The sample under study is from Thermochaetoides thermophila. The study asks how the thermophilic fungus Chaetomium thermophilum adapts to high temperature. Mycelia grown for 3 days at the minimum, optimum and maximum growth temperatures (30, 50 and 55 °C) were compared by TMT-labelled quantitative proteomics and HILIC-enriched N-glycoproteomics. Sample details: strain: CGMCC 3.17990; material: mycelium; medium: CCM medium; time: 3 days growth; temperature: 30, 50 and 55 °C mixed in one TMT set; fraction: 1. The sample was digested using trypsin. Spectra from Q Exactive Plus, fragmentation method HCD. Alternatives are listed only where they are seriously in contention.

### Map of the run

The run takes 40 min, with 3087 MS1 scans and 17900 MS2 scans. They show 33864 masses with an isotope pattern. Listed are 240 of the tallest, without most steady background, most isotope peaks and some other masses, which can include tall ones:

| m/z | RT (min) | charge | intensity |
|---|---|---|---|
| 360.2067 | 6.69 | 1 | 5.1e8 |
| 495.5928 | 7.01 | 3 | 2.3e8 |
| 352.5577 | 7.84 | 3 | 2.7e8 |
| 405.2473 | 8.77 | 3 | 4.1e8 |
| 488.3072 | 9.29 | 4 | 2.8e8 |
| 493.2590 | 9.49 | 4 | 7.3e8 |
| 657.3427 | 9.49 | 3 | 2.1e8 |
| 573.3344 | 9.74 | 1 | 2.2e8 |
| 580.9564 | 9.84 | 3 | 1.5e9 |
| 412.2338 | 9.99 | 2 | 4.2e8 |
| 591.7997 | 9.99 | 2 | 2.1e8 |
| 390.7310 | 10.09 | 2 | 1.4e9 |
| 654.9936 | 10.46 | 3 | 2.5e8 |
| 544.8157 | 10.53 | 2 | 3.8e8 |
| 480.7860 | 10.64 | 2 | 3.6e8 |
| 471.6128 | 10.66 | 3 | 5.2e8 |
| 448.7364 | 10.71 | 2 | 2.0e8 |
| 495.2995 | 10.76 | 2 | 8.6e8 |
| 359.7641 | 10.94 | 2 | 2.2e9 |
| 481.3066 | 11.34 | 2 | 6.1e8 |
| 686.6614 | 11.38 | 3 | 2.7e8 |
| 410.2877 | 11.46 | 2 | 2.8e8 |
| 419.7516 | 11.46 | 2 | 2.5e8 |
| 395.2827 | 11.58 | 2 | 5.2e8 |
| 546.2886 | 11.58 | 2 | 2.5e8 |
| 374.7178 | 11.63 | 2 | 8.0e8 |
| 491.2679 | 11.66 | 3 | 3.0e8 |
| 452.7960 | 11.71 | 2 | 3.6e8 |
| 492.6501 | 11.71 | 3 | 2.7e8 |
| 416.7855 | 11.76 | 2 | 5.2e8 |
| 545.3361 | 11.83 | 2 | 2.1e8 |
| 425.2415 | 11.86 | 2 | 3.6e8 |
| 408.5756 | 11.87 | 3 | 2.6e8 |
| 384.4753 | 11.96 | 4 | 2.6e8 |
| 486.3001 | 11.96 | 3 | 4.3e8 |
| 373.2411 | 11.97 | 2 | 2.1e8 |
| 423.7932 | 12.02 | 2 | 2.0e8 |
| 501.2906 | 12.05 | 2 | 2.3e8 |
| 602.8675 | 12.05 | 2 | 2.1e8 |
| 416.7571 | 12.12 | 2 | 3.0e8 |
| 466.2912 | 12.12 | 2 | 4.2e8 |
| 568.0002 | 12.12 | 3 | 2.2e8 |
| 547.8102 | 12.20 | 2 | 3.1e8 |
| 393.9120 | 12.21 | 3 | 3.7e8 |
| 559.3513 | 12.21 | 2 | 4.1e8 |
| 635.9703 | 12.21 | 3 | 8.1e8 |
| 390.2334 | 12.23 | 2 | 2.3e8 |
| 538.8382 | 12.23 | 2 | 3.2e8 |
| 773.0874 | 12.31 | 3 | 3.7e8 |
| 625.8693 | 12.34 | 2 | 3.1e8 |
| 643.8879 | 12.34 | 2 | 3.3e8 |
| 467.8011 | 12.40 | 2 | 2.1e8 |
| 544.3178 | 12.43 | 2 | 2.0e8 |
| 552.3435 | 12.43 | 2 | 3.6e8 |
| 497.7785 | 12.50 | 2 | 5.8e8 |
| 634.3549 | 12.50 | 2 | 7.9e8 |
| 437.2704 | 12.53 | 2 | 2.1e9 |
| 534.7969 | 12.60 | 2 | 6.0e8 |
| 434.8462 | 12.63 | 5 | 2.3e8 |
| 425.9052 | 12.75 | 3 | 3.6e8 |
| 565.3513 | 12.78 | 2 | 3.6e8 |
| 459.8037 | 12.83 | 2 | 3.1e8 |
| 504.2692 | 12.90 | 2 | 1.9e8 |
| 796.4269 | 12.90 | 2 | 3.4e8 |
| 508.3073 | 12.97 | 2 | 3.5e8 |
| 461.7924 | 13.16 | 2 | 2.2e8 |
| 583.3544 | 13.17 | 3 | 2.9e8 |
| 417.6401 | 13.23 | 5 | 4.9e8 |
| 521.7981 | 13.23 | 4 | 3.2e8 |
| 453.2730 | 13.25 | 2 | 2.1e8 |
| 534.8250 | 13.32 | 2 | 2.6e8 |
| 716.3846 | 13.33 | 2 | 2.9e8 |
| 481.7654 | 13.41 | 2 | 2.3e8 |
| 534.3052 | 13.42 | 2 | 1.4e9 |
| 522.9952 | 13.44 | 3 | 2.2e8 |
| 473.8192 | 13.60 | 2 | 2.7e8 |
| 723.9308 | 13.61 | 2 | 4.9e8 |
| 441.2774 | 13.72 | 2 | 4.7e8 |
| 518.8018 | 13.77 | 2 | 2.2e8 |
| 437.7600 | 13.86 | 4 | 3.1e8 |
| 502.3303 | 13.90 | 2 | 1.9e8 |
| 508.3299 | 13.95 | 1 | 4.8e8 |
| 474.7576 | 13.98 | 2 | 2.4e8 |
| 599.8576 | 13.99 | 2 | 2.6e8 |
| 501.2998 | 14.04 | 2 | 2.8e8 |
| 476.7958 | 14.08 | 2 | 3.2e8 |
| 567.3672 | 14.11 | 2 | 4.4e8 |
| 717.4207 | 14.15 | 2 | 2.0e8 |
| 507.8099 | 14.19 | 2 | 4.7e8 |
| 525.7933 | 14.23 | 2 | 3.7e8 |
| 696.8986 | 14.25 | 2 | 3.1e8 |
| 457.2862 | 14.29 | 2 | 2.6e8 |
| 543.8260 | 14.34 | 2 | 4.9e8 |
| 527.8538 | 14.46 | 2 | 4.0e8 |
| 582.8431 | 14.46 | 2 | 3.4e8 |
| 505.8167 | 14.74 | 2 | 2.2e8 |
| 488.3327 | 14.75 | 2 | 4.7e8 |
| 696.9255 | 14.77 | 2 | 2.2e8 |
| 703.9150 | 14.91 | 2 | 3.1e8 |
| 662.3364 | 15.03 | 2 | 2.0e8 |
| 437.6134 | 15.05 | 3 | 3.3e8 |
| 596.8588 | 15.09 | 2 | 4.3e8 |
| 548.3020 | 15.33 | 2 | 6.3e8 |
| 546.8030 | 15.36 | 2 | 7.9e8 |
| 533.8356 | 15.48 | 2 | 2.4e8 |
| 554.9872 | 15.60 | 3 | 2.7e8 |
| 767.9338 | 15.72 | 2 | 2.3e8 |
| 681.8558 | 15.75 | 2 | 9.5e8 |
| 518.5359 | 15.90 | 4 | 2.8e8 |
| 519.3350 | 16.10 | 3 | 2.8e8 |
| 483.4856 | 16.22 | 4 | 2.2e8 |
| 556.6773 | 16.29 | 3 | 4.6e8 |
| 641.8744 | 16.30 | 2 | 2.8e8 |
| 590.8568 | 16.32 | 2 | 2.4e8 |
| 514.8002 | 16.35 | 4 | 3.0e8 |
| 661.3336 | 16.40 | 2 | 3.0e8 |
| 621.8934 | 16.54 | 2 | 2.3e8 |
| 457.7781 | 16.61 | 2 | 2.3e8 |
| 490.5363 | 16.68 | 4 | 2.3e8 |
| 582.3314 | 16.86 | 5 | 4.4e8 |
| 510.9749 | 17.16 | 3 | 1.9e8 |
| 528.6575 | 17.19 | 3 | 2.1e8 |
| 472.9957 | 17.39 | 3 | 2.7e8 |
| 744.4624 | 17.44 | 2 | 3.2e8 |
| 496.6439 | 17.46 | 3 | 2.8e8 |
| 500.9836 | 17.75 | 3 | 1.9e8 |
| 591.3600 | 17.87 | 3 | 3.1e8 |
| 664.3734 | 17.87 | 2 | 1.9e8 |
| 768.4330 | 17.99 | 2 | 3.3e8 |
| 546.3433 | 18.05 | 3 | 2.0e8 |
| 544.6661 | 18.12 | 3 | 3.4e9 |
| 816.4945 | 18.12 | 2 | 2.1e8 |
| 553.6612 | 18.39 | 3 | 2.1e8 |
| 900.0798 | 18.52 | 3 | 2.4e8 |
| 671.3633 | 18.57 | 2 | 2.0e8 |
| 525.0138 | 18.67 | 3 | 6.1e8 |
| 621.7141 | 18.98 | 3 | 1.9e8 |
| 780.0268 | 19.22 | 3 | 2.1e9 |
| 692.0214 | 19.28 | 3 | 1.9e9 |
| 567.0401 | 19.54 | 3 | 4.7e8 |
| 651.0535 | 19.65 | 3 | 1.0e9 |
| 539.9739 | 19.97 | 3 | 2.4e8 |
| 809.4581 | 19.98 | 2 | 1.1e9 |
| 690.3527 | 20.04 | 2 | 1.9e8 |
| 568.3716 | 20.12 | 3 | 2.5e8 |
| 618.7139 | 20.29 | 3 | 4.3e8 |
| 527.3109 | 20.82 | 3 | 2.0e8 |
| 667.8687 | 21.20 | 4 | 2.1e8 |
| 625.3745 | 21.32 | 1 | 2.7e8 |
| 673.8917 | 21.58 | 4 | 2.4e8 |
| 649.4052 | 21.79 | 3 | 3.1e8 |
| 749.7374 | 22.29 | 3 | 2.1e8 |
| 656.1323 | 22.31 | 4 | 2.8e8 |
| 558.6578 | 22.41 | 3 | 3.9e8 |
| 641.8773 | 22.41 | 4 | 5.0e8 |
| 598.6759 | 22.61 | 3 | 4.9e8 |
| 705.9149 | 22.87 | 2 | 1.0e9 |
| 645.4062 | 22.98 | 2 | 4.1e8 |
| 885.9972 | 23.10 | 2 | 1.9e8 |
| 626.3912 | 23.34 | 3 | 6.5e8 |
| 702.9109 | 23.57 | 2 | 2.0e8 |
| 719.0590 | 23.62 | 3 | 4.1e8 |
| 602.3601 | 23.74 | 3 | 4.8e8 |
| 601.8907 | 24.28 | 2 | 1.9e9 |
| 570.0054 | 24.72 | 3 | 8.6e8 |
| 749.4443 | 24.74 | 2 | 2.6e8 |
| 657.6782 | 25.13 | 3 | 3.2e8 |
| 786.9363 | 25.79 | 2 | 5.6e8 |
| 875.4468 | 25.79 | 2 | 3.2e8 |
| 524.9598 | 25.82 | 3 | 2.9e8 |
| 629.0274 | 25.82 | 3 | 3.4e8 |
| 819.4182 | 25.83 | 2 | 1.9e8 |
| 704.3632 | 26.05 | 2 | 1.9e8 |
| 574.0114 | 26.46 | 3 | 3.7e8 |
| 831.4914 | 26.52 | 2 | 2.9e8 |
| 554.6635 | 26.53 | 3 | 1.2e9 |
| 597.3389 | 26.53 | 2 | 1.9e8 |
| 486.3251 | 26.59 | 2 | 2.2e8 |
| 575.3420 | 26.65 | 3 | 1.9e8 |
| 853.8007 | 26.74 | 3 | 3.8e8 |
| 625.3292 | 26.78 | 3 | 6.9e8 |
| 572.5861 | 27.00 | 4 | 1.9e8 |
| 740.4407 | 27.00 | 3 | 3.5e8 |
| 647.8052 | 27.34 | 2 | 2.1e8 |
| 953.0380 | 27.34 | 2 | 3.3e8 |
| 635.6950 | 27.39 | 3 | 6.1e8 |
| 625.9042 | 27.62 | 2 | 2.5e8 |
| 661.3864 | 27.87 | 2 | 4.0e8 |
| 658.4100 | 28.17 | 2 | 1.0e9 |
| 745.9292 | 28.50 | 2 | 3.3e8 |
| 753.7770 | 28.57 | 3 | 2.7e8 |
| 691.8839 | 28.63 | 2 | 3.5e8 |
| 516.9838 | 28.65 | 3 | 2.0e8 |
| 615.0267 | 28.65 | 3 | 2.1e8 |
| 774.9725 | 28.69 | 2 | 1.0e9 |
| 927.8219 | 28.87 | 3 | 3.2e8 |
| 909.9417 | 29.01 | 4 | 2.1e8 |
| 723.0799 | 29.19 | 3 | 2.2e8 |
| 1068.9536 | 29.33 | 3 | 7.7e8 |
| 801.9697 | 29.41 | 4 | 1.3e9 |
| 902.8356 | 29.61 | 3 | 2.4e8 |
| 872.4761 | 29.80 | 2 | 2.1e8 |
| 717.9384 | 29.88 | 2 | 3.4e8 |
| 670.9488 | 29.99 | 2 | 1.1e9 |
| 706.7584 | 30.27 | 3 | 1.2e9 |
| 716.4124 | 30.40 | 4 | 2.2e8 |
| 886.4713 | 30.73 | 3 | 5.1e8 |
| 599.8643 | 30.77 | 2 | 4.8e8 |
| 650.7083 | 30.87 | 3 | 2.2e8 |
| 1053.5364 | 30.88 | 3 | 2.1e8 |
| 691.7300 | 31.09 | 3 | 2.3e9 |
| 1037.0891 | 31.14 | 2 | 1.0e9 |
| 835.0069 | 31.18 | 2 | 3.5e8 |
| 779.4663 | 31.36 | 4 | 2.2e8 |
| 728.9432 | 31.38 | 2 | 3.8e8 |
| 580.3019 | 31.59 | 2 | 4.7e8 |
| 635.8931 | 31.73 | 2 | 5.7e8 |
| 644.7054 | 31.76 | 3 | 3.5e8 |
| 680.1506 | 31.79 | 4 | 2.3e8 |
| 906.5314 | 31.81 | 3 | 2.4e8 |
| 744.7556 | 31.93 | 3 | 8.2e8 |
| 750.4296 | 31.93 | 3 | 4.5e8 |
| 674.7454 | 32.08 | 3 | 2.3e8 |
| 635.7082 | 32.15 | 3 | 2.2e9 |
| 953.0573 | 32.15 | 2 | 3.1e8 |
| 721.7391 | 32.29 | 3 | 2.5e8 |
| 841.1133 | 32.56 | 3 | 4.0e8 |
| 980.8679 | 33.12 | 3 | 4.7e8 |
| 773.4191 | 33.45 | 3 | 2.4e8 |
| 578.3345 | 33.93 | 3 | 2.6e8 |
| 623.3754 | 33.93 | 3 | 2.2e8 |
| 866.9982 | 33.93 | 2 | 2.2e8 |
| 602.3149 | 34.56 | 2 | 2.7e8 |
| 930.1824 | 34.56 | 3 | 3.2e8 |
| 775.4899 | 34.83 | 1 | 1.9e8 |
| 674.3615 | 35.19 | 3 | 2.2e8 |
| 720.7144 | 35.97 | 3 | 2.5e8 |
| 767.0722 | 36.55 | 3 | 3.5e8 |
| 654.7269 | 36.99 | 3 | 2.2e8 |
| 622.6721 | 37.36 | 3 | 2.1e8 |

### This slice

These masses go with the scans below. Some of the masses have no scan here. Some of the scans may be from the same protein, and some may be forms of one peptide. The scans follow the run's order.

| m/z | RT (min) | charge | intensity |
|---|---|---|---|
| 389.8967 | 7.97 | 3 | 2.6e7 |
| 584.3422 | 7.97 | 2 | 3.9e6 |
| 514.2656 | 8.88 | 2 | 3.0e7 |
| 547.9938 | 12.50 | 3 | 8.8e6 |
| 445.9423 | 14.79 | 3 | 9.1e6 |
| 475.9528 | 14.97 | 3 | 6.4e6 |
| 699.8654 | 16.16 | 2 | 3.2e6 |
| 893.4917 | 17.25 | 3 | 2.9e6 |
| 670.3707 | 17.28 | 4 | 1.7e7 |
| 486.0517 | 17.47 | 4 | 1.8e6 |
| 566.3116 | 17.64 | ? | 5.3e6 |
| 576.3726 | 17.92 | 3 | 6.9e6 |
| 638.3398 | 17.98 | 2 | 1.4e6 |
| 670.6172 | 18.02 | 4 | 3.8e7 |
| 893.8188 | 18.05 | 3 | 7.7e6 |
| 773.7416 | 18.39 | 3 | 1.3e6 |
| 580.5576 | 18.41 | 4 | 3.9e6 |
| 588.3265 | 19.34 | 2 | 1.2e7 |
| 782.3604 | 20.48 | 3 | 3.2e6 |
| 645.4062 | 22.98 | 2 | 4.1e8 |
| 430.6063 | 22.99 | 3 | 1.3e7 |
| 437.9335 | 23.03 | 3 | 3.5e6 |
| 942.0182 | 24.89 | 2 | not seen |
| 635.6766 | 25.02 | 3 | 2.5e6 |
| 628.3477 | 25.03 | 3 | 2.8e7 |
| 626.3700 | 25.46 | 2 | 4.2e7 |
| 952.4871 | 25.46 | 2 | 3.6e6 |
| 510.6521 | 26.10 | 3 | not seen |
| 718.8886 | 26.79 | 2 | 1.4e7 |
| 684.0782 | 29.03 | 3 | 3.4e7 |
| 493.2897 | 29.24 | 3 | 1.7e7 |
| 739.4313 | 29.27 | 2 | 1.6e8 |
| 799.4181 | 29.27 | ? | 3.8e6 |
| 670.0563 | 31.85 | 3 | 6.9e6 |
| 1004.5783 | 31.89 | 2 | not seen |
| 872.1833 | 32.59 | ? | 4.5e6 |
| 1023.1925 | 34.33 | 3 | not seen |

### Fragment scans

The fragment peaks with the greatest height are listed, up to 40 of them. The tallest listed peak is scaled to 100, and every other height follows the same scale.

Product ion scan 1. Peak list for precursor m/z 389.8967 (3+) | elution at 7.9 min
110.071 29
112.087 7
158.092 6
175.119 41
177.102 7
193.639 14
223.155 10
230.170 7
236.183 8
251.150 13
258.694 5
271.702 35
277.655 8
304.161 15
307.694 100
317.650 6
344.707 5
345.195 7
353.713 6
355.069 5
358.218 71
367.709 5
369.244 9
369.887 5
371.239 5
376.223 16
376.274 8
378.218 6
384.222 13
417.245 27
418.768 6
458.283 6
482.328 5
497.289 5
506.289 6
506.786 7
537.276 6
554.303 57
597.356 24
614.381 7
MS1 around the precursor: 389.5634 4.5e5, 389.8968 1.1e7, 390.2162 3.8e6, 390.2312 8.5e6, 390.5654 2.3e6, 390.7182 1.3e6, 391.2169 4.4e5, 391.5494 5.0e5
Ion assignments: imm. H = 110.071; imm. R-NH3 = 112.087; y1-NH3 = 158.092; y1 = 175.119; b1^2 = 193.639; internal HL-CO = 223.155; tag ion = 230.170; internal HL = 251.150; y4^2 = 277.655; y2 = 304.161; b3^2 = 307.694; b4-NH3^2 = 367.709; b4^2 = 376.223; precursor-NH3^3 = 384.222; y3 = 417.245; b2-NH3 = 482.328; b6^2 = 497.289; y4-NH3 = 537.276; y4 = 554.303; b3-NH3 = 597.356; b3 = 614.381
Interpretation: (tmt)-RLDHLER
Confidence in the match: 99%
Not ruled out: n/a

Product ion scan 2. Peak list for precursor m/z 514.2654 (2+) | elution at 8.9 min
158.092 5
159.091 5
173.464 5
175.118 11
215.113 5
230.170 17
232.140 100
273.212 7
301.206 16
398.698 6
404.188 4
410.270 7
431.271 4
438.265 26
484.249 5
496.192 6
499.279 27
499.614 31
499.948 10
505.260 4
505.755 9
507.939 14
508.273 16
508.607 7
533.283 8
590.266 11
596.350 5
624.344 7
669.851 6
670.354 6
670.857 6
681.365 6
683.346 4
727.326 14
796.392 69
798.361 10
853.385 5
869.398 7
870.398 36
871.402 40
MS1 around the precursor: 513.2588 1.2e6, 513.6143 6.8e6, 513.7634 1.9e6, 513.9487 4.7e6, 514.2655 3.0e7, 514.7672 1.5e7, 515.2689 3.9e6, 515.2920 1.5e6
Ion assignments: y1-NH3 = 158.092; imm. W = 159.091; y1 = 175.118; y2-NH3 = 215.113; tag ion = 230.170; y2 = 232.140; a1 = 273.212; b1 = 301.206; b5^2 = 398.698; y4 = 404.188; a2 = 410.270; b2 = 438.265; internal HWGD = 496.192; precursor-H2O^2 = 505.260; precursor-NH3^2 = 505.755; y5 = 590.266; a3 = 596.350; b3 = 624.344; b4 = 681.365; y6 = 727.326; b5 = 796.392
Interpretation: (tmt)-AHWGDGR
Confidence in the match: 99%
Not ruled out: n/a

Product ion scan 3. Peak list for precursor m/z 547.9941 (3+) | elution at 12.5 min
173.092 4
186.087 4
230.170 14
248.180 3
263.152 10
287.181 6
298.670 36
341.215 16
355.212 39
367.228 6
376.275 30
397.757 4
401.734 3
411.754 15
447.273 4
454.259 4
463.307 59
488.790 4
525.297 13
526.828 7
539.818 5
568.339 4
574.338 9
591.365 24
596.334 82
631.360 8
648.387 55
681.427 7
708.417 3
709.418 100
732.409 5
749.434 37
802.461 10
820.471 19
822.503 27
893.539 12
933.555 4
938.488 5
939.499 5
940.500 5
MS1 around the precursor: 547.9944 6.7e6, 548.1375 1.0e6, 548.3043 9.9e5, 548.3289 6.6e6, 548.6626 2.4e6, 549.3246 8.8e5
Ion assignments: internal AT = 173.092; internal GQ = 186.087; tag ion = 230.170; b3^2 = 263.152; y3-H2O^2 = 287.181; b4^2 = 298.670; b5^2 = 355.212; b1 = 367.228; y1 = 376.275; y6-H2O^2 = 401.734; b6^2 = 411.754; b7^2 = 447.273; b2 = 454.259; y2 = 463.307; b8-H2O^2 = 488.790; b3 = 525.297; a4 = 568.339; y3-NH3 = 574.338; y3 = 591.365; b4 = 596.334; y4-NH3 = 631.360; y4 = 648.387; a5 = 681.427; b5 = 709.418; y5-NH3 = 732.409; y5 = 749.434; y6-H2O = 802.461; y6 = 820.471; b6 = 822.503; b7 = 893.539; y7 = 933.555
Interpretation: (tmt)-HSAALLATGQSK(tmt)
Confidence in the match: 99%
Not ruled out: n/a

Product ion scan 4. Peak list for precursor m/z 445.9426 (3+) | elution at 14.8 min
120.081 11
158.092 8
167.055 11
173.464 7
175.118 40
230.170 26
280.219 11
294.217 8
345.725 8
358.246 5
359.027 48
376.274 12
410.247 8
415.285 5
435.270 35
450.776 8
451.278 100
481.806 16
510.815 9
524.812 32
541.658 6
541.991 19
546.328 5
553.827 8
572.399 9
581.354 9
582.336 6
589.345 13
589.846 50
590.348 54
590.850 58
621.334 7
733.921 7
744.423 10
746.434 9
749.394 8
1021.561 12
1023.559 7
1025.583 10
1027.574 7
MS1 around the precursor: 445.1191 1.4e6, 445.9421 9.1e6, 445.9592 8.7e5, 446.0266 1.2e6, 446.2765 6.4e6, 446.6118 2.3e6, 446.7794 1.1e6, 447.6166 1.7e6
Ion assignments: imm. F = 120.081; y1-NH3 = 158.092; y1 = 175.118; tag ion = 230.170; b1^2 = 294.217; b2^2 = 358.246; y3 = 435.270; b4^2 = 451.278; b5^2 = 524.812; b6^2 = 581.354; y5 = 621.334; y6 = 749.394
Interpretation: (tmt)-K(tmt)QADFLR
Confidence in the match: 99%
Not ruled out: n/a

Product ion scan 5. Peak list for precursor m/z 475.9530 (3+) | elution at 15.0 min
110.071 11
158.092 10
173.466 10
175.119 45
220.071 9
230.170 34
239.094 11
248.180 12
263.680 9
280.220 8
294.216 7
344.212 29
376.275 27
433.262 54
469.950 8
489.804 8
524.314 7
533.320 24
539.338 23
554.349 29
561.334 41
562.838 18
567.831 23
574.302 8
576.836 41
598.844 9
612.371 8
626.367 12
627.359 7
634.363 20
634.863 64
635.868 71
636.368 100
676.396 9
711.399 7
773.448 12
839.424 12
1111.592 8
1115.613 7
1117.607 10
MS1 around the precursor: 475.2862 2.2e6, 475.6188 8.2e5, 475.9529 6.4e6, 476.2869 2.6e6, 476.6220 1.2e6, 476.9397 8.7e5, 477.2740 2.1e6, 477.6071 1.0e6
Ion assignments: y1-NH3 = 158.092; y1 = 175.119; tag ion = 230.170; b1^2 = 294.216; b3^2 = 433.262; precursor-H2O^3 = 469.950; b4^2 = 489.804; b5-H2O^2 = 524.314; b5^2 = 533.320; y5 = 561.334; b6-H2O^2 = 567.831; b6^2 = 576.836; b7^2 = 626.367; y7 = 839.424
Interpretation: (tmt)-K(tmt)YDLSSVR
Confidence in the match: 99%
Not ruled out: n/a

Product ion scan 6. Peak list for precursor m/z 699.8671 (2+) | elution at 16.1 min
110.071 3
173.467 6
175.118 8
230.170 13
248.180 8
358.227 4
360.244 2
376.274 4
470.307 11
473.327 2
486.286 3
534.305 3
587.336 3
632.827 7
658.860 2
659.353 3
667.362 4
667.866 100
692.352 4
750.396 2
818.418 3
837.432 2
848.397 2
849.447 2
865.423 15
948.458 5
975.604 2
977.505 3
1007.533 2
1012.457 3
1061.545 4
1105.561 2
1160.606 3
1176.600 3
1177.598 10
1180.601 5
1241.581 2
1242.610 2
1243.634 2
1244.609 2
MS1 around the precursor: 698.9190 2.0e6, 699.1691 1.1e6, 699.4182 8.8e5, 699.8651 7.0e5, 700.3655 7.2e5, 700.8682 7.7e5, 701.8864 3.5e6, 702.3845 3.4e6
Ion assignments: y1 = 175.118; tag ion = 230.170; b1 = 358.227; y4-CH4SO = 470.307; b2 = 486.286; y4 = 534.305; b3 = 587.336; precursor-CH4SO^2 = 667.866; b4 = 750.396; a5 = 837.432; b5-NH3 = 848.397; y7-CH4SO = 849.447; b5 = 865.423; b6-CH4SO = 948.458; y8-CH4SO = 977.505; b6 = 1012.457; b7-CH4SO = 1061.545; b8-CH4SO = 1160.606
Interpretation: (tmt)-QQTYDM(ox)LVR
Confidence in the match: 99%
Not ruled out: n/a

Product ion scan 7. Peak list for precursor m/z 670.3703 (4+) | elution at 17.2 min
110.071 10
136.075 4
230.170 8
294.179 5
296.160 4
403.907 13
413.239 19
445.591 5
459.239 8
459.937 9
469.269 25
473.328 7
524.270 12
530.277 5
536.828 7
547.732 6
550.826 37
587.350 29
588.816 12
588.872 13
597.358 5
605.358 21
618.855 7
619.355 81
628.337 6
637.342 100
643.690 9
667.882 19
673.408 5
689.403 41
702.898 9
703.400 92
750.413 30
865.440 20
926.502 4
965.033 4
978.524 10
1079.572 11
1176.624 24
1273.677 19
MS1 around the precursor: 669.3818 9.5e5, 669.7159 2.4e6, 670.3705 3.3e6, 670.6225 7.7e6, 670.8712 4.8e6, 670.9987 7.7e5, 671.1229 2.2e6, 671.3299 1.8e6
Ion assignments: imm. H = 110.071; imm. Y = 136.075; tag ion = 230.170; y5^2 = 294.179; internal PPT = 296.160; b7^3 = 413.239; b8^3 = 445.591; b2 = 459.239; b9^3 = 469.269; internal PPTID = 524.270; b3 = 530.277; b6^2 = 550.826; y5 = 587.350; y10^2 = 588.816; b7^2 = 619.355; y11-H2O^2 = 628.337; y11^2 = 637.342; b14^3 = 643.690; b8^2 = 667.882; b9^2 = 703.400; y6 = 750.413; y7 = 865.440; b14^2 = 965.033; y8 = 978.524; y9 = 1079.572; y10 = 1176.624; y11 = 1273.677
Interpretation: (tmt)-NDAVNK(tmt)HPAPPTIDYPLTTR
Confidence in the match: 99%
Not ruled out: n/a

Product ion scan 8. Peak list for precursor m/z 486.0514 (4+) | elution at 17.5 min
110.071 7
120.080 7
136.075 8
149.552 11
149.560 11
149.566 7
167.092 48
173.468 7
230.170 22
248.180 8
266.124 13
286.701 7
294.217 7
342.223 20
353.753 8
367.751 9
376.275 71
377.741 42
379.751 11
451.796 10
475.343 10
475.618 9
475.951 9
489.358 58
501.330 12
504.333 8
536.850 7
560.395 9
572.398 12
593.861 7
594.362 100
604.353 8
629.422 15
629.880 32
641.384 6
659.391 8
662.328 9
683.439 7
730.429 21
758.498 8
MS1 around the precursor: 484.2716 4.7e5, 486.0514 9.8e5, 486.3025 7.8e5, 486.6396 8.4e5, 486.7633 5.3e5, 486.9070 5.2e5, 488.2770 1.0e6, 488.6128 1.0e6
Ion assignments: imm. H = 110.071; imm. F = 120.080; tag ion = 230.170; internal AH(cam) = 266.124; b1^2 = 294.217; y3^2 = 342.223; b2^2 = 367.751; y1 = 376.275; y4^2 = 377.741; b4^2 = 451.796; y2 = 489.358; b5^2 = 501.330; b6^2 = 536.850; b7^2 = 594.362; y9^2 = 604.353; b8^2 = 629.880; y3 = 683.439
Interpretation: (tmt)-K(tmt)FPAVADAH(cam)IK(tmt)
Confidence in the match: 90%
Not ruled out: n/a

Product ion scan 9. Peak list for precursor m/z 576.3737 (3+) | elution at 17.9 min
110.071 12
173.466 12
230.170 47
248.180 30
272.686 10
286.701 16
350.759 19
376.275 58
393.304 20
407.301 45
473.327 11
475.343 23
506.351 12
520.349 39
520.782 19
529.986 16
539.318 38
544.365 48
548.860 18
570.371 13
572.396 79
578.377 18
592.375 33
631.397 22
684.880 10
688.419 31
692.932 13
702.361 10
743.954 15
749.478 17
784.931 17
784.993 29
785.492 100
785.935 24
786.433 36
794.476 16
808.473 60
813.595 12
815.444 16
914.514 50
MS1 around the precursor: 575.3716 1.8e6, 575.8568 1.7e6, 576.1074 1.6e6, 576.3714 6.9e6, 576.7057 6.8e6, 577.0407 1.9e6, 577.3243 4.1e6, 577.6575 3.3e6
Ion assignments: tag ion = 230.170; y3^2 = 272.686; b2^2 = 350.759; y1 = 376.275; b3^2 = 407.301; b5^2 = 520.349; y3 = 544.365; b6^2 = 548.860; precursor-H2O^3 = 570.371; b7^2 = 592.375; y4 = 631.397; y5 = 688.419; y9^2 = 692.932; b3 = 813.595; y7 = 914.514
Interpretation: (tmt)-LK(tmt)LPEGSPAK(tmt)
Confidence in the match: 99%
Not ruled out: n/a

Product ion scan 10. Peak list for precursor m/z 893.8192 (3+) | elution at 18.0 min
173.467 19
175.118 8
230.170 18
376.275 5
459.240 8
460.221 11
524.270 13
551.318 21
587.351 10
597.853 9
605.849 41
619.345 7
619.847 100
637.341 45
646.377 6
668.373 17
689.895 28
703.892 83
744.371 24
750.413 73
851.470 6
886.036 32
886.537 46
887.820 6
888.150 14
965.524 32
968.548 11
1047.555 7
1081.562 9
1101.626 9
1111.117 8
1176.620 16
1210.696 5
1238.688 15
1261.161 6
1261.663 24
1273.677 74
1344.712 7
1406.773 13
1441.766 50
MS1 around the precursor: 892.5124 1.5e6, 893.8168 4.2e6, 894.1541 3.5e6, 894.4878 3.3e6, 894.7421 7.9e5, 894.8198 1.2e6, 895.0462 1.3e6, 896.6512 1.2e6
Compared with scan 7, this peptide measures about 0.98 Da heavier. Recurring here: that scan's b2, y5, y6, y10, y11 and y11^2. Shifted by that mass, divided by the ion's charge: scan 7's b6^2 to 551.318, b7^2 to 619.847, b8^2 to 668.373, b9^2 to 703.892, b14^2 to 965.524.
Ion assignments: y1 = 175.118; tag ion = 230.170; b2 = 459.240; internal PPTID = 524.270; b6^2 = 551.318; y5 = 587.351; b7^2 = 619.847; y11^2 = 637.341; b8^2 = 668.373; b9^2 = 703.892; b5 = 744.371; y6 = 750.413; b12^2 = 851.470; precursor-H2O^3 = 887.820; precursor-NH3^3 = 888.150; b14^2 = 965.524; y15^2 = 968.548; b6 = 1101.626; y18^2 = 1111.117; y10 = 1176.620; a7 = 1210.696; b7 = 1238.688; y11 = 1273.677; y12 = 1344.712; b9 = 1406.773; y13 = 1441.766
Interpretation: (tmt)-NDAVN(deam)K(tmt)HPAPPTIDYPLTTR
Confidence in the match: 90%
Not ruled out: (tmt)-N(deam)DAVNK(tmt)HPAPPTIDYPLTTR (prob. 5%)

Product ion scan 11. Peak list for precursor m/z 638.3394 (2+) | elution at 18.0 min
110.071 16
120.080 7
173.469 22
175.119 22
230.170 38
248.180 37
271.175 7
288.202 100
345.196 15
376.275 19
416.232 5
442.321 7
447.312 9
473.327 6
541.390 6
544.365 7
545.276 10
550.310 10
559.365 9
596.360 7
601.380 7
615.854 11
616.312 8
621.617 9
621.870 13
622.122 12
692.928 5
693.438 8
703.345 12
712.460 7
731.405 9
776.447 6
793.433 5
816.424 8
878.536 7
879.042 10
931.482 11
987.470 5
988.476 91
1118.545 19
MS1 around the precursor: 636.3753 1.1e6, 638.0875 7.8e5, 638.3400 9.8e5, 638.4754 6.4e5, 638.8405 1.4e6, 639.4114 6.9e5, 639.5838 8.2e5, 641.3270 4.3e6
Ion assignments: y1 = 175.119; tag ion = 230.170; y2-NH3 = 271.175; y2 = 288.202; b1 = 345.196; b2 = 416.232; b3 = 545.276; b4 = 616.312; b5 = 703.345; y7 = 731.405; b6 = 816.424; y9 = 931.482; b8 = 988.476
Interpretation: (tmt)-DAEASLGDLR
Confidence in the match: 99%
Not ruled out: n/a

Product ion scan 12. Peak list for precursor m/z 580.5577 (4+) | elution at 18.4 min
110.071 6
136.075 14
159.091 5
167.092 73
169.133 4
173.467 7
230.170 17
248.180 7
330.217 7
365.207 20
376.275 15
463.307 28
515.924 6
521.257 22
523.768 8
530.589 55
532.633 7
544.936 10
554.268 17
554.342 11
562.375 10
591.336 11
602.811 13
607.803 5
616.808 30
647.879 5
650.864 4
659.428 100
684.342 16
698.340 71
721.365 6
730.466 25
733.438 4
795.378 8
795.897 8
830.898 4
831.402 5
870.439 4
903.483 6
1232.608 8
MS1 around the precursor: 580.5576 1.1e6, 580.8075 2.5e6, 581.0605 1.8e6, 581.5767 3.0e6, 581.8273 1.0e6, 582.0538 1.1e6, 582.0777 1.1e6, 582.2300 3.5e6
Ion assignments: imm. H = 110.071; imm. Y = 136.075; imm. W = 159.091; tag ion = 230.170; y4^2 = 330.217; b4^2 = 365.207; y1 = 376.275; y2 = 463.307; b7^2 = 523.768; b10^3 = 530.589; b11^3 = 554.268; y3 = 562.375; b8-H2O^2 = 607.803; b8^2 = 616.808; y4 = 659.428; b9^2 = 698.340; y5 = 730.466; b10^2 = 795.378; b11^2 = 830.898; b11^2 M+1 = 831.402; b8 = 1232.608
Interpretation: (tmt)-DRLDTESWYH(cam)APVSK(tmt)
Confidence in the match: 90%
Not ruled out: n/a

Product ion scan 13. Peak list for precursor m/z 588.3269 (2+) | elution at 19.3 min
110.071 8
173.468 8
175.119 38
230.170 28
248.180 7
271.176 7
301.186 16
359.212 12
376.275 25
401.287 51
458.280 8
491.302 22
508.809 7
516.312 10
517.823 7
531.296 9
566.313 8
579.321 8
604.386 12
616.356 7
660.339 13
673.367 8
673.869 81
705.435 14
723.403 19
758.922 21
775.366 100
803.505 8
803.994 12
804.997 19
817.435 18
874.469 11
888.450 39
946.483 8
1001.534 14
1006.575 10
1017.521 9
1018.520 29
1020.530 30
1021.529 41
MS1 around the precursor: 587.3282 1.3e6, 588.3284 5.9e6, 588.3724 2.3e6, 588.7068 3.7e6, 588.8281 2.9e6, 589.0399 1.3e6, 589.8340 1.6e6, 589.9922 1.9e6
Ion assignments: y1 = 175.119; tag ion = 230.170; y2-NH3 = 271.176; b1 = 359.212; y3 = 401.287; y4 = 516.312; b3 = 531.296; precursor-H2O^2 = 579.321; b4 = 660.339; b5 = 775.366; y7 = 817.435; b6 = 888.450; b7 = 1001.534
Interpretation: (tmt)-ETAEDLLR
Confidence in the match: 99%
Not ruled out: n/a

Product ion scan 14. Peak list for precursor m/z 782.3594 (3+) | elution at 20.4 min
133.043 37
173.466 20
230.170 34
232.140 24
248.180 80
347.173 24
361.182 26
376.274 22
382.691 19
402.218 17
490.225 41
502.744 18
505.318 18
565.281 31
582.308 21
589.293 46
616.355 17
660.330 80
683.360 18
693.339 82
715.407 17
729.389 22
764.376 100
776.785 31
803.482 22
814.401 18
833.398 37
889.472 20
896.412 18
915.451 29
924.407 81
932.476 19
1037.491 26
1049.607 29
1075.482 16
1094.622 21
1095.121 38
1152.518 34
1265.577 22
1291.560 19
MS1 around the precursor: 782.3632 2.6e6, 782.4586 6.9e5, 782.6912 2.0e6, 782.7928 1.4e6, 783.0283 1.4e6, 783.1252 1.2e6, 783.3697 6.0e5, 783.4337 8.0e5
Ion assignments: nothing assigned
Interpretation: unknown

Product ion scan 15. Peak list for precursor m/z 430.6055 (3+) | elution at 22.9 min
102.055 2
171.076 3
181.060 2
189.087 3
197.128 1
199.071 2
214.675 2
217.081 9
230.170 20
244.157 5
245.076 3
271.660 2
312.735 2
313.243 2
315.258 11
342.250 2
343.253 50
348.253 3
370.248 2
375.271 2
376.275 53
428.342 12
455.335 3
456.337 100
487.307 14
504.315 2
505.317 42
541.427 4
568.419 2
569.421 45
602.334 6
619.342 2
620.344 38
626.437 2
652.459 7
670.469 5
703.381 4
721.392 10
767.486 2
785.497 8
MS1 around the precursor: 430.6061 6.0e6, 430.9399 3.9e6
Ion assignments: imm. E = 102.055; internal TD-CO = 189.087; internal TD-H2O = 199.071; internal TD = 217.081; tag ion = 230.170; y2-H2O^2 = 244.157; internal DE = 245.076; a1 = 315.258; b1 = 343.253; y1 = 376.275; a2 = 428.342; b2 = 456.337; y2-H2O = 487.307; y2 = 505.317; a3 = 541.427; b3 = 569.421; y3-H2O = 602.334; y3 = 620.344; b4-H2O = 652.459; b4 = 670.469; y4-H2O = 703.381; y4 = 721.392; b5-H2O = 767.486; b5 = 785.497
Interpretation: (tmt)-LILTDEK(tmt)
Confidence in the match: 99%
Not ruled out: n/a

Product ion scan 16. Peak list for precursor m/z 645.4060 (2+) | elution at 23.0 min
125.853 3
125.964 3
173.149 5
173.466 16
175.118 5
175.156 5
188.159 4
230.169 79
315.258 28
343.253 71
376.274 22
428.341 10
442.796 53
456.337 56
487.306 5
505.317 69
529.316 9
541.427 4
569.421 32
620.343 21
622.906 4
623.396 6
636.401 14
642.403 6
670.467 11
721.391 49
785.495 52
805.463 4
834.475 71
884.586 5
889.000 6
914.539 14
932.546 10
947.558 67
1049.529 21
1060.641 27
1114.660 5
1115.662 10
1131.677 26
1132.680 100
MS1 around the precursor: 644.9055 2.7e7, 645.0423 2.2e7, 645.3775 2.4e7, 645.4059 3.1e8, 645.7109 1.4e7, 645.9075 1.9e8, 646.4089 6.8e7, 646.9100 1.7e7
Same neutral mass as scan 15, at another charge and at about the same time. The peaks in common include scan 15's b2, b3, b4, b5, y1, y2, y3 and y4.
Ion assignments: tag ion = 230.169; a1 = 315.258; b1 = 343.253; y1 = 376.274; a2 = 428.341; b2 = 456.337; y2-H2O = 487.306; y2 = 505.317; a3 = 541.427; b3 = 569.421; y3 = 620.343; precursor-H2O^2 = 636.401; b4 = 670.467; y4 = 721.391; b5 = 785.495; y5 = 834.475; b6 = 914.539; y6 = 947.558
Interpretation: (tmt)-LILTDEK(tmt)
Confidence in the match: 99%
Not ruled out: n/a

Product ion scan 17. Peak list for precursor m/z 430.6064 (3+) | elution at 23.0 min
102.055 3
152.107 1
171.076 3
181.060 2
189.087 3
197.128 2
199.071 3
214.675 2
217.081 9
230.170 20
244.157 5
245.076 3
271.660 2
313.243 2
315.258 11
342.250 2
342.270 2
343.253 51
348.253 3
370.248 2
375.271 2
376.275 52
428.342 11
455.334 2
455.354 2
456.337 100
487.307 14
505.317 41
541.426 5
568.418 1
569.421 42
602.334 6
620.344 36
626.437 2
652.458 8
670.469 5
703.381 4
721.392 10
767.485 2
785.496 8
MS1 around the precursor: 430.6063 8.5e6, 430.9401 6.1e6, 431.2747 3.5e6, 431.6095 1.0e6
The same neutral mass as scan 16, in a different charge state and at about the same time. The peaks in common include that scan's b2, b3, b4, b5, y1, y2, y3 and y4.
Ion assignments: imm. E = 102.055; internal TD-CO = 189.087; internal TD-H2O = 199.071; internal TD = 217.081; tag ion = 230.170; y2-H2O^2 = 244.157; internal DE = 245.076; a1 = 315.258; b1 = 343.253; y1 = 376.275; a2 = 428.342; b2 = 456.337; y2-H2O = 487.307; y2 = 505.317; a3 = 541.426; b3 = 569.421; y3-H2O = 602.334; y3 = 620.344; b4-H2O = 652.458; b4 = 670.469; y4-H2O = 703.381; y4 = 721.392; b5-H2O = 767.485; b5 = 785.496
Interpretation: (tmt)-LILTDEK(tmt)
Confidence in the match: 99%
Not ruled out: n/a

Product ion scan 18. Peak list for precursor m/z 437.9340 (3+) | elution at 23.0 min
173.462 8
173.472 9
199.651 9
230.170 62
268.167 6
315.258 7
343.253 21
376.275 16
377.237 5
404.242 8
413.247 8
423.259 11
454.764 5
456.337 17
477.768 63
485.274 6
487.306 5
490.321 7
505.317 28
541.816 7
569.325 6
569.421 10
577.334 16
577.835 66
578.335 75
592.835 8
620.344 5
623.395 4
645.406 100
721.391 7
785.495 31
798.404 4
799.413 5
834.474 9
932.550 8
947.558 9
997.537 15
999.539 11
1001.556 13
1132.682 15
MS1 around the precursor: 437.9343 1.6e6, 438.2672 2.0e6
Against scan 16, the neutral mass is about 21.98 Da heavier. Shared peaks include scan 16's b1, b2, b3, y1 and y2.
Ion assignments: tag ion = 230.170; a1 = 315.258; b1 = 343.253; y1 = 376.275; b2 = 456.337; y6^2 = 485.274; y2-H2O = 487.306; y2 = 505.317; b3 = 569.421
Interpretation: (tmt)-LILTDEK(tmt), carrying a sodium ion in place of a proton (+21.982 Da) at an undetermined site
Confidence in the match: 90%
Not ruled out: n/a

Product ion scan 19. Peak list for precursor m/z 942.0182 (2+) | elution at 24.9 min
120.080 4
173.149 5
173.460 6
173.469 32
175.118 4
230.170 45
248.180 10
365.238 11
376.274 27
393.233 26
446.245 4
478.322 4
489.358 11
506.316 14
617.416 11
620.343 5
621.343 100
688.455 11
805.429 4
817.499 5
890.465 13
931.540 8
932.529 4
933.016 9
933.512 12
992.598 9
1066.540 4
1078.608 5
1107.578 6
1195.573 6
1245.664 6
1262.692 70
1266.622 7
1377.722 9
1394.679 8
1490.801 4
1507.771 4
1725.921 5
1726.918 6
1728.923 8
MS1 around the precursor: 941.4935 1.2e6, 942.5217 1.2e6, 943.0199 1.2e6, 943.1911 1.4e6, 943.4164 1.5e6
Ion assignments: imm. F = 120.080; tag ion = 230.170; a1 = 365.238; y1 = 376.274; b1 = 393.233; a2 = 478.322; y2 = 489.358; b2 = 506.316; y3 = 617.416; b3 = 621.343; y4 = 688.455; b5 = 805.429; y5 = 817.499; y6 = 931.540; precursor-H2O^2 = 933.016; precursor-NH3^2 = 933.512; b7 = 1066.540; y7 = 1078.608; b8 = 1195.573; y9-NH3 = 1245.664; y9 = 1262.692; b9 = 1266.622; y10 = 1377.722; b10 = 1394.679; y11 = 1490.801; b11 = 1507.771
Interpretation: (tmt)-YIDPSFNEAQIK(tmt)
Confidence in the match: 99%
Not ruled out: n/a

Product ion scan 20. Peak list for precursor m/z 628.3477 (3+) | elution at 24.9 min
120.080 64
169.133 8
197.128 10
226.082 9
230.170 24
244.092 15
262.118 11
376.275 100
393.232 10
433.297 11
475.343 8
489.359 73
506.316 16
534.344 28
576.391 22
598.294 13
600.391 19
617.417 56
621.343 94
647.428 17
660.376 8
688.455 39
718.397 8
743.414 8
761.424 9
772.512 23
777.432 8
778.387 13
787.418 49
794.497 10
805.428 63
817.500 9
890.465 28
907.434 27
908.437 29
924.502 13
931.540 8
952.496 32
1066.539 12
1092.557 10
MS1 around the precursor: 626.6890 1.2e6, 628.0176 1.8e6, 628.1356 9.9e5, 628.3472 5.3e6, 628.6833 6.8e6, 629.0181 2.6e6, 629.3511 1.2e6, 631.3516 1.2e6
The same neutral mass as scan 19, in a different charge state and at about the same time. Recurring here: that scan's b5, b7, y1, y2, y3, y4, y5 and y6.
Ion assignments: imm. F = 120.080; internal NE-H2O = 226.082; tag ion = 230.170; internal NE = 244.092; internal FN = 262.118; y1 = 376.275; b1 = 393.232; y2 = 489.359; b2 = 506.316; y3-NH3 = 600.391; y3 = 617.417; b3 = 621.343; y4 = 688.455; b4 = 718.397; a5 = 777.432; b5-H2O = 787.418; b5 = 805.428; y5 = 817.500; a6 = 924.502; y6 = 931.540; b6 = 952.496; b7 = 1066.539
Interpretation: (tmt)-YIDPSFNEAQIK(tmt)
Confidence in the match: 99%
Not ruled out: n/a

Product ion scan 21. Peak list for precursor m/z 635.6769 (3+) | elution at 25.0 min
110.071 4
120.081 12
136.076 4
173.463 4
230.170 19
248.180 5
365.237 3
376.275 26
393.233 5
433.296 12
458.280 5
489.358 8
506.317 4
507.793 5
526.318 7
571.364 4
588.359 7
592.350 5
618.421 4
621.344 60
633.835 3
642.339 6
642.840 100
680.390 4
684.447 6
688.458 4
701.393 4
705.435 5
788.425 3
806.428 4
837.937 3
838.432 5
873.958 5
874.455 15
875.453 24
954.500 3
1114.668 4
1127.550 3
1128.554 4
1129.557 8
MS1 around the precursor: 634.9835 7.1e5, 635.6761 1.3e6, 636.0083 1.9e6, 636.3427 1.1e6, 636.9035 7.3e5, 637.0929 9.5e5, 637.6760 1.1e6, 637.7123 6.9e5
Against scan 19, this peptide measures about 21.99 Da heavier. Shared peaks include that scan's b1, b2, b3, y1, y2 and y4.
Ion assignments: imm. F = 120.081; imm. Y = 136.076; tag ion = 230.170; a1 = 365.237; y1 = 376.275; b1 = 393.233; y2 = 489.358; b2 = 506.317; b3 = 621.344; y9-H2O^2 = 633.835; y9^2 = 642.840; y4 = 688.458
Interpretation: (tmt)-YIDPSFNEAQIK(tmt), carrying a sodium ion in place of a proton (+21.982 Da) at an undetermined site
Confidence in the match: 90%
Not ruled out: n/a

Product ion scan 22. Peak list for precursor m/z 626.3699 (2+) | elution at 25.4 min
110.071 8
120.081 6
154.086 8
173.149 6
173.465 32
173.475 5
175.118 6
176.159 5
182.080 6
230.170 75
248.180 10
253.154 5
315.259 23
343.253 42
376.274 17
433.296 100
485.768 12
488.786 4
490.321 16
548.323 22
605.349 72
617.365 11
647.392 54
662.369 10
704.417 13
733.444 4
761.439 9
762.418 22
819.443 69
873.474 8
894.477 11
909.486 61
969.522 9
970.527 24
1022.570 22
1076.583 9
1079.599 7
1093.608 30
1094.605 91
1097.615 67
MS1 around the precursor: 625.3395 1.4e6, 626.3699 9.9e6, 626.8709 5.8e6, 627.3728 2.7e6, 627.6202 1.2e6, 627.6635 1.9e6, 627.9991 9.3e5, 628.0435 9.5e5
Ion assignments: imm. F = 120.081; tag ion = 230.170; a1 = 315.259; b1 = 343.253; y1 = 376.274; y2 = 433.296; b2 = 490.321; y3 = 548.323; b3 = 605.349; precursor-H2O^2 = 617.365; y4 = 647.392; b4 = 704.417; y5 = 762.418; b5 = 819.443; y6 = 909.486
Interpretation: (tmt)-LFDVDGK(tmt)
Confidence in the match: 99%
Not ruled out: n/a

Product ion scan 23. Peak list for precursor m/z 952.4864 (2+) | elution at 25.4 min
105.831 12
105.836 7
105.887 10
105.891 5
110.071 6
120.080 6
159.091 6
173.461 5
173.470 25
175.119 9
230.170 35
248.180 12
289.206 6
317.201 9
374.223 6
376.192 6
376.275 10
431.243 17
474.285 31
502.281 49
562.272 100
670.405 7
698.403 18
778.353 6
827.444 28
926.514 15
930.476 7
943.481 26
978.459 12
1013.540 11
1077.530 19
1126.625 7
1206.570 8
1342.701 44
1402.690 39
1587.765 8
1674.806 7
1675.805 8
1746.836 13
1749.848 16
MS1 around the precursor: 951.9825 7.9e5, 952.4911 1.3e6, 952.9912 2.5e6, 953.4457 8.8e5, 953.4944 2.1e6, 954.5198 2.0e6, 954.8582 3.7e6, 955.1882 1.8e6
Ion assignments: imm. W = 159.091; y1 = 175.119; tag ion = 230.170; a1 = 289.206; b1 = 317.201; b2 = 374.223; y4 = 376.192; b3 = 431.243; a4 = 474.285; b4 = 502.281; y5 = 562.272; a6 = 670.405; b6 = 698.403; y7 = 778.353; b7 = 827.444; b8 = 926.514; precursor-H2O^2 = 943.481; y9 = 978.459; b9 = 1013.540; y10 = 1077.530; b10 = 1126.625; y11 = 1206.570; b12 = 1342.701; y13 = 1402.690; y16 = 1587.765
Interpretation: (tmt)-SGGAPVEVSLTDWGGSR
Confidence in the match: 99%
Not ruled out: n/a

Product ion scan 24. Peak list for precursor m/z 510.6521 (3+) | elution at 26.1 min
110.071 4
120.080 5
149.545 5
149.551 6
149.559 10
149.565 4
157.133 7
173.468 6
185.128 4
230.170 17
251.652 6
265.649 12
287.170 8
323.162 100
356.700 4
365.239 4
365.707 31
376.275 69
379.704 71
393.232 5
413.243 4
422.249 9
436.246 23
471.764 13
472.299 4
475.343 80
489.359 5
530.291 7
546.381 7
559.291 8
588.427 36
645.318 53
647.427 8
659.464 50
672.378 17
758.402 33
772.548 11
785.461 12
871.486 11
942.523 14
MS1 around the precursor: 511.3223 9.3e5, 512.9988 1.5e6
Ion assignments: imm. H = 110.071; internal LA-CO = 157.133; internal LA = 185.128; tag ion = 230.170; b2^2 = 265.649; b3^2 = 323.162; a1 = 365.239; y1 = 376.275; b4^2 = 379.704; b1 = 393.232; b5^2 = 436.246; b6^2 = 471.764; y2 = 475.343; b2 = 530.291; y3 = 588.427; b3 = 645.318; y4 = 659.464; b4 = 758.402; y5 = 772.548; b5 = 871.486; b6 = 942.523
Interpretation: (tmt)-YHDLLAIVK(tmt)
Confidence in the match: 99%
Not ruled out: n/a

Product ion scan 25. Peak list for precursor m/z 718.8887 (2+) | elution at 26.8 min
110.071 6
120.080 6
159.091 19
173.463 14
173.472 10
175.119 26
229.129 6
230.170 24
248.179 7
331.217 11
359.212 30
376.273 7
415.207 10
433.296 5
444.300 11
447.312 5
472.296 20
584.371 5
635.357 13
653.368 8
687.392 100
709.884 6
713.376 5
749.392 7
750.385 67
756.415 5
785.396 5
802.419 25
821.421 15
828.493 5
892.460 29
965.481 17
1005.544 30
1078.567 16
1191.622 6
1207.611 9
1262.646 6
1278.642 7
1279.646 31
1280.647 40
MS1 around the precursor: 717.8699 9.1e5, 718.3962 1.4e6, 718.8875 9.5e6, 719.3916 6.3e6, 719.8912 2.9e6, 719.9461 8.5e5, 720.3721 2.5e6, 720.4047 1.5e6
Ion assignments: imm. W = 159.091; y1 = 175.119; y2-NH3 = 229.129; tag ion = 230.170; a1 = 331.217; b1 = 359.212; y3-NH3 = 415.207; a2 = 444.300; b2 = 472.296; b3 = 635.357; y6 = 687.392; precursor-H2O^2 = 709.884; b4 = 750.385; y7-NH3 = 785.396; y7 = 802.419; b5 = 821.421; b6 = 892.460; y8 = 965.481; b7 = 1005.544; y9 = 1078.567; b8 = 1191.622
Interpretation: (tmt)-EIYN(deam)AALWAR
Confidence in the match: 99%
Not ruled out: n/a

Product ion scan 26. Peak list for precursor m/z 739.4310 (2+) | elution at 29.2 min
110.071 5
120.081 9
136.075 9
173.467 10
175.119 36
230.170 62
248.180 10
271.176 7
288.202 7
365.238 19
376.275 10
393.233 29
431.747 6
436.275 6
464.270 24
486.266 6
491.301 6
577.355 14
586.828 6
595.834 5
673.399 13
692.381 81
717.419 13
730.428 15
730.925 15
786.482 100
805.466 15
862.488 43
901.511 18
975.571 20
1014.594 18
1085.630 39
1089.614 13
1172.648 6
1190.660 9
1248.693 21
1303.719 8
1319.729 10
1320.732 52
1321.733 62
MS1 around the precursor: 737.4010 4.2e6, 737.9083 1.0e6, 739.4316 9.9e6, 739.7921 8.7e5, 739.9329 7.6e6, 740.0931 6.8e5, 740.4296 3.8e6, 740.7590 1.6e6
Ion assignments: imm. Y = 136.075; y1 = 175.119; tag ion = 230.170; y2-NH3 = 271.176; y2 = 288.202; a1 = 365.238; b1 = 393.233; a2 = 436.275; b2 = 464.270; y4-NH3 = 486.266; b3 = 577.355; y6 = 673.399; b4 = 692.381; precursor-H2O^2 = 730.428; precursor-NH3^2 = 730.925; y7 = 786.482; b5 = 805.466; b6 = 862.488; y8 = 901.511; b7 = 975.571; y9 = 1014.594; y10 = 1085.630; b8 = 1089.614; b9-H2O = 1172.648; b9 = 1190.660
Interpretation: (tmt)-YALDLGLNTIR
Confidence in the match: 99%
Not ruled out: n/a

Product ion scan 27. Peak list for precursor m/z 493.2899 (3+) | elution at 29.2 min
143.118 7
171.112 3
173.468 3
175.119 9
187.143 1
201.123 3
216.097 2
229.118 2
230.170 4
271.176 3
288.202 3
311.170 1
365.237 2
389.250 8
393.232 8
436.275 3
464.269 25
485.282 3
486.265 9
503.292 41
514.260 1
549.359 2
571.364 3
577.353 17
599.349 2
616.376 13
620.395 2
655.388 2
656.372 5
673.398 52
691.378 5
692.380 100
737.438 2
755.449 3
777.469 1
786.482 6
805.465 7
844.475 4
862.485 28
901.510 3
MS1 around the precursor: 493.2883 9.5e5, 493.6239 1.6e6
The same neutral mass as scan 26, in a different charge state and at about the same time. Shared peaks include scan 26's b4, b5, b6, y1, y2, y6, y7 and y8.
Ion assignments: internal LG-CO = 143.118; internal LG = 171.112; y1 = 175.119; internal LD-CO = 201.123; internal NT = 216.097; internal LD = 229.118; tag ion = 230.170; y2-NH3 = 271.176; y2 = 288.202; a1 = 365.237; y3 = 389.250; b1 = 393.232; a2 = 436.275; b2 = 464.269; y4-H2O = 485.282; y4-NH3 = 486.265; y4 = 503.292; a3 = 549.359; b3 = 577.353; y5-NH3 = 599.349; y5 = 616.376; y6-H2O = 655.388; y6-NH3 = 656.372; y6 = 673.398; b4 = 692.380; a5 = 777.469; y7 = 786.482; b5 = 805.465; b6-H2O = 844.475; b6 = 862.485; y8 = 901.510
Interpretation: (tmt)-YALDLGLNTIR
Confidence in the match: 99%
Not ruled out: n/a

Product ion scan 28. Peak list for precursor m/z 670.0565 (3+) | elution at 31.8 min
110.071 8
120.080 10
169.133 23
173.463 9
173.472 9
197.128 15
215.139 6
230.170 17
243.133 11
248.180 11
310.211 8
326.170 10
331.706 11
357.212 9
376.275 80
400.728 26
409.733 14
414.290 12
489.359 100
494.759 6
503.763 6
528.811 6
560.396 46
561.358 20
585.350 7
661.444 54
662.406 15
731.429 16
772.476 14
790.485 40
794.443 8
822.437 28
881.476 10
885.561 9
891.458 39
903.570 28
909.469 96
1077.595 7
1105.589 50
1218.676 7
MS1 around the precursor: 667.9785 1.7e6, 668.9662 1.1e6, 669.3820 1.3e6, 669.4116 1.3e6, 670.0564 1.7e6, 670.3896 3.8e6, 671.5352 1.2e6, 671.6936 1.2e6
Ion assignments: imm. F = 120.080; internal PV-CO = 169.133; internal PV = 197.128; internal LE-CO = 215.139; tag ion = 230.170; internal LE = 243.133; internal PVL = 310.211; y1 = 376.275; b2 = 414.290; y2 = 489.359; y3 = 560.396; b3 = 561.358; y9-NH3^2 = 585.350; y4 = 661.444; b4 = 662.406; y5-H2O = 772.476; y5 = 790.485; a5 = 794.443; b5 = 822.437; a6 = 881.476; y6-H2O = 885.561; b6-H2O = 891.458; y6 = 903.570; b6 = 909.469; a8 = 1077.595; b8 = 1105.589; b9 = 1218.676
Interpretation: (tmt)-AIFTC(cam)SPVLETALK(tmt)
Confidence in the match: 99%
Not ruled out: n/a

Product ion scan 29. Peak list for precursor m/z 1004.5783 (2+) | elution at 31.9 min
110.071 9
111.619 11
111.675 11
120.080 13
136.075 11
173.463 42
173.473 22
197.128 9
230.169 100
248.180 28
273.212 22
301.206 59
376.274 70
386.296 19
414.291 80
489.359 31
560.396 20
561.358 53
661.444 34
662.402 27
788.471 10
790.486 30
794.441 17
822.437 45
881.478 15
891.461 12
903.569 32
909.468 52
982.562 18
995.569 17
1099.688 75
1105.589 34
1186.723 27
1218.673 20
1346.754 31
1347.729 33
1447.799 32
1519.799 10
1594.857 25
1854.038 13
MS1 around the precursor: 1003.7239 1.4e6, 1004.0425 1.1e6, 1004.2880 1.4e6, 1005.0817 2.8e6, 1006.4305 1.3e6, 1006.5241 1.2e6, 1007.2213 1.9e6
The same neutral mass as scan 28, at another charge and at about the same time. Shared peaks include scan 28's b8, b9, y1, y2, y3, y4, y5 and y6.
Ion assignments: imm. F = 120.080; internal PV = 197.128; tag ion = 230.169; a1 = 273.212; b1 = 301.206; y1 = 376.274; a2 = 386.296; b2 = 414.291; y2 = 489.359; y3 = 560.396; b3 = 561.358; y4 = 661.444; b4 = 662.402; y5 = 790.486; a5 = 794.441; b5 = 822.437; a6 = 881.478; b6-H2O = 891.461; y6 = 903.569; b6 = 909.468; precursor-H2O^2 = 995.569; y8 = 1099.688; b8 = 1105.589; y9 = 1186.723; b9 = 1218.673; y10 = 1346.754; y11 = 1447.799; b12 = 1519.799; y12 = 1594.857
Interpretation: (tmt)-AIFTC(cam)SPVLETALK(tmt)
Confidence in the match: 99%
Not ruled out: n/a

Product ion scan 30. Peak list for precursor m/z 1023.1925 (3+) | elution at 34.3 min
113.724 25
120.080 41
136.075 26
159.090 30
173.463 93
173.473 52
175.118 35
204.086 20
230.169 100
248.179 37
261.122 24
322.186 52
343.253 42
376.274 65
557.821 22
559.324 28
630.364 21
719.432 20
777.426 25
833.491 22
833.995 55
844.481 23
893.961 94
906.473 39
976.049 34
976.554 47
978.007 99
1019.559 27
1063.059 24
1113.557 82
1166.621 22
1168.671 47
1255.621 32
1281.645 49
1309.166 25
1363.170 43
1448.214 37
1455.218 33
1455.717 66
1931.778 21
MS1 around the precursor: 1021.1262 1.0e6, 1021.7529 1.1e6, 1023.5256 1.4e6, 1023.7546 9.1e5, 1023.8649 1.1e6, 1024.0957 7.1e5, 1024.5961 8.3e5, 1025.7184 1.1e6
Ion assignments: imm. F = 120.080; imm. Y = 136.075; y1 = 175.118; tag ion = 230.169; y2 = 322.186; b1 = 343.253; b3 = 559.324; b4 = 630.364; b5 = 777.426; y13^2 = 893.961; b6 = 906.473; b13^2 = 978.007; b7 = 1019.559; b15^2 = 1063.059; y9 = 1113.557; b8 = 1166.621; b9 = 1281.645; b19^2 = 1309.166; y21^2 = 1363.170
Interpretation: (tmt)-ISEAFELFDSNK(tmt)DGLLSYEEFR
Confidence in the match: 99%
Not ruled out: n/a

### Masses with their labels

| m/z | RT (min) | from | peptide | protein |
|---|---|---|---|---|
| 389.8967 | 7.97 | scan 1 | (tmt)-RLDHLER | TIF32 |
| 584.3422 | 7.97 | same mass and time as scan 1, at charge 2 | (tmt)-RLDHLER | TIF32 |
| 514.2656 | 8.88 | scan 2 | (tmt)-AHWGDGR | Hydrolase-like protein (G0SB94) |
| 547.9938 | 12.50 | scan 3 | (tmt)-HSAALLATGQSK(tmt) | TIF32 |
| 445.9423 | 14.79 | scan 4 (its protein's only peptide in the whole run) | (tmt)-K(tmt)QADFLR | Uncharacterized protein (G0S3U6) (rests on one peptide) |
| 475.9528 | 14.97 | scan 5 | (tmt)-K(tmt)YDLSSVR | Phenylacetyl-CoA ligase-like protein (G0RZZ9) |
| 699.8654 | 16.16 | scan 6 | (tmt)-QQTYDM(ox)LVR | Calmodulin (G0SAR7) |
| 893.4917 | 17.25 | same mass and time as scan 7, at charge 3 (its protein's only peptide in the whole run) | (tmt)-NDAVNK(tmt)HPAPPTIDYPLTTR | Uncharacterized protein (G0S1G8) (rests on one peptide) |
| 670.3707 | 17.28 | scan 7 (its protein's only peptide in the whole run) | (tmt)-NDAVNK(tmt)HPAPPTIDYPLTTR | Uncharacterized protein (G0S1G8) (rests on one peptide) |
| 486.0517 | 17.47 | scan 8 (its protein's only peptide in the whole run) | (tmt)-K(tmt)FPAVADAH(cam)IK(tmt) | MICOS complex subunit (G0SDV0) (rests on one peptide) |
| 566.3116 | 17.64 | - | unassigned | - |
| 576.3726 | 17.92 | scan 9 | (tmt)-LK(tmt)LPEGSPAK(tmt) | von willebrand factor (VWF) type A domain-containing protein (G0S6B4) |
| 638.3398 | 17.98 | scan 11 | (tmt)-DAEASLGDLR | von willebrand factor (VWF) type A domain-containing protein (G0S6B4) |
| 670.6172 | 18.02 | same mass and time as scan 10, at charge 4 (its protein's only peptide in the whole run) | (tmt)-NDAVN(deam)K(tmt)HPAPPTIDYPLTTR (site uncertain) | Uncharacterized protein (G0S1G8) (rests on one peptide) |
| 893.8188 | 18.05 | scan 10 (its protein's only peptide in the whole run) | (tmt)-NDAVN(deam)K(tmt)HPAPPTIDYPLTTR (site uncertain) | Uncharacterized protein (G0S1G8) (rests on one peptide) |
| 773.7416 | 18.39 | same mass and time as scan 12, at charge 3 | (tmt)-DRLDTESWYH(cam)APVSK(tmt) | Hydrolase-like protein (G0SB94) |
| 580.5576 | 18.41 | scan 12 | (tmt)-DRLDTESWYH(cam)APVSK(tmt) | Hydrolase-like protein (G0SB94) |
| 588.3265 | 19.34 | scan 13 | (tmt)-ETAEDLLR | Phenylacetyl-CoA ligase-like protein (G0RZZ9) |
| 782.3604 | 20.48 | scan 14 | unassigned | - |
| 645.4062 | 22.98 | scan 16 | (tmt)-LILTDEK(tmt) | Hydrolase-like protein (G0SB94) |
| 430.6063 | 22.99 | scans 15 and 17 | (tmt)-LILTDEK(tmt) | Hydrolase-like protein (G0SB94) |
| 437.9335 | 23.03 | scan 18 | (tmt)-LILTDEK(tmt) with a sodium ion in place of a proton (+21.982 Da); the site is not settled | Hydrolase-like protein (G0SB94) |
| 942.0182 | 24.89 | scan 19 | (tmt)-YIDPSFNEAQIK(tmt) | TIF32 |
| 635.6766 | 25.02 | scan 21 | (tmt)-YIDPSFNEAQIK(tmt) plus a sodium ion in place of a proton (+21.982 Da), site not determined | TIF32 |
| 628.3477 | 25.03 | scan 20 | (tmt)-YIDPSFNEAQIK(tmt) | TIF32 |
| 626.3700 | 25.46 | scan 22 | (tmt)-LFDVDGK(tmt) | Calmodulin (G0SAR7) |
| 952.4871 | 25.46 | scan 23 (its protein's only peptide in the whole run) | (tmt)-SGGAPVEVSLTDWGGSR | Cupin type-2 domain-containing protein (G0S2S6) (rests on one peptide) |
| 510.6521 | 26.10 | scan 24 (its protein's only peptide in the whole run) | (tmt)-YHDLLAIVK(tmt) | Putative peroxisomal membrane protein (G0S082) (rests on one peptide) |
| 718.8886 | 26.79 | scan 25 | (tmt)-EIYN(deam)AALWAR | Hydrolase-like protein (G0SB94) |
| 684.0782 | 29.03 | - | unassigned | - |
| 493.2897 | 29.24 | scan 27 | (tmt)-YALDLGLNTIR | Hydrolase-like protein (G0SB94) |
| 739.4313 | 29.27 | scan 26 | (tmt)-YALDLGLNTIR | Hydrolase-like protein (G0SB94) |
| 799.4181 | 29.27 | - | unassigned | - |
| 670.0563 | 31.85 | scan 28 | (tmt)-AIFTC(cam)SPVLETALK(tmt) | Phenylacetyl-CoA ligase-like protein (G0RZZ9) |
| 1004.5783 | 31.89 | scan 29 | (tmt)-AIFTC(cam)SPVLETALK(tmt) | Phenylacetyl-CoA ligase-like protein (G0RZZ9) |
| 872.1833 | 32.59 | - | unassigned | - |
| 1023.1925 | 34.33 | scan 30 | (tmt)-ISEAFELFDSNK(tmt)DGLLSYEEFR | Calmodulin (G0SAR7) |

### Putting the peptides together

- Scans 1, 3, 19, 20 and 21: 3 peptides of Eukaryotic translation initiation factor 3 subunit A (TIF32, G0SHB1, Chaetomium thermophilum). These scans cover residues 312-323, 569-580 and 718-724 of its 1086 residues.
- Scans 2, 12, 15, 16, 17, 18, 25, 26 and 27: 5 peptides of Hydrolase-like protein (CTHT_0049390, G0SB94, Chaetomium thermophilum). These scans cover residues 55-69, 373-383, 583-592, 623-629 and 755-761 of its 897 residues.
- Scans 5, 13, 28 and 29: 3 peptides of Phenylacetyl-CoA ligase-like protein (CTHT_0008210, G0RZZ9, Chaetomium thermophilum). These scans cover residues 130-143, 317-324 and 336-343 of its 577 residues.
- Scans 6, 22 and 30: 3 peptides of Calmodulin (CTHT_0043240, G0SAR7, Chaetomium thermophilum). These scans cover residues 28-49, 62-70 and 119-125 of its 177 residues.
- Scans 9 and 11: 2 peptides of von willebrand factor (VWF) type A domain-containing protein (CTHT_0026150, G0S6B4, Chaetomium thermophilum). These scans cover residues 809-818 and 836-845 of its 1161 residues.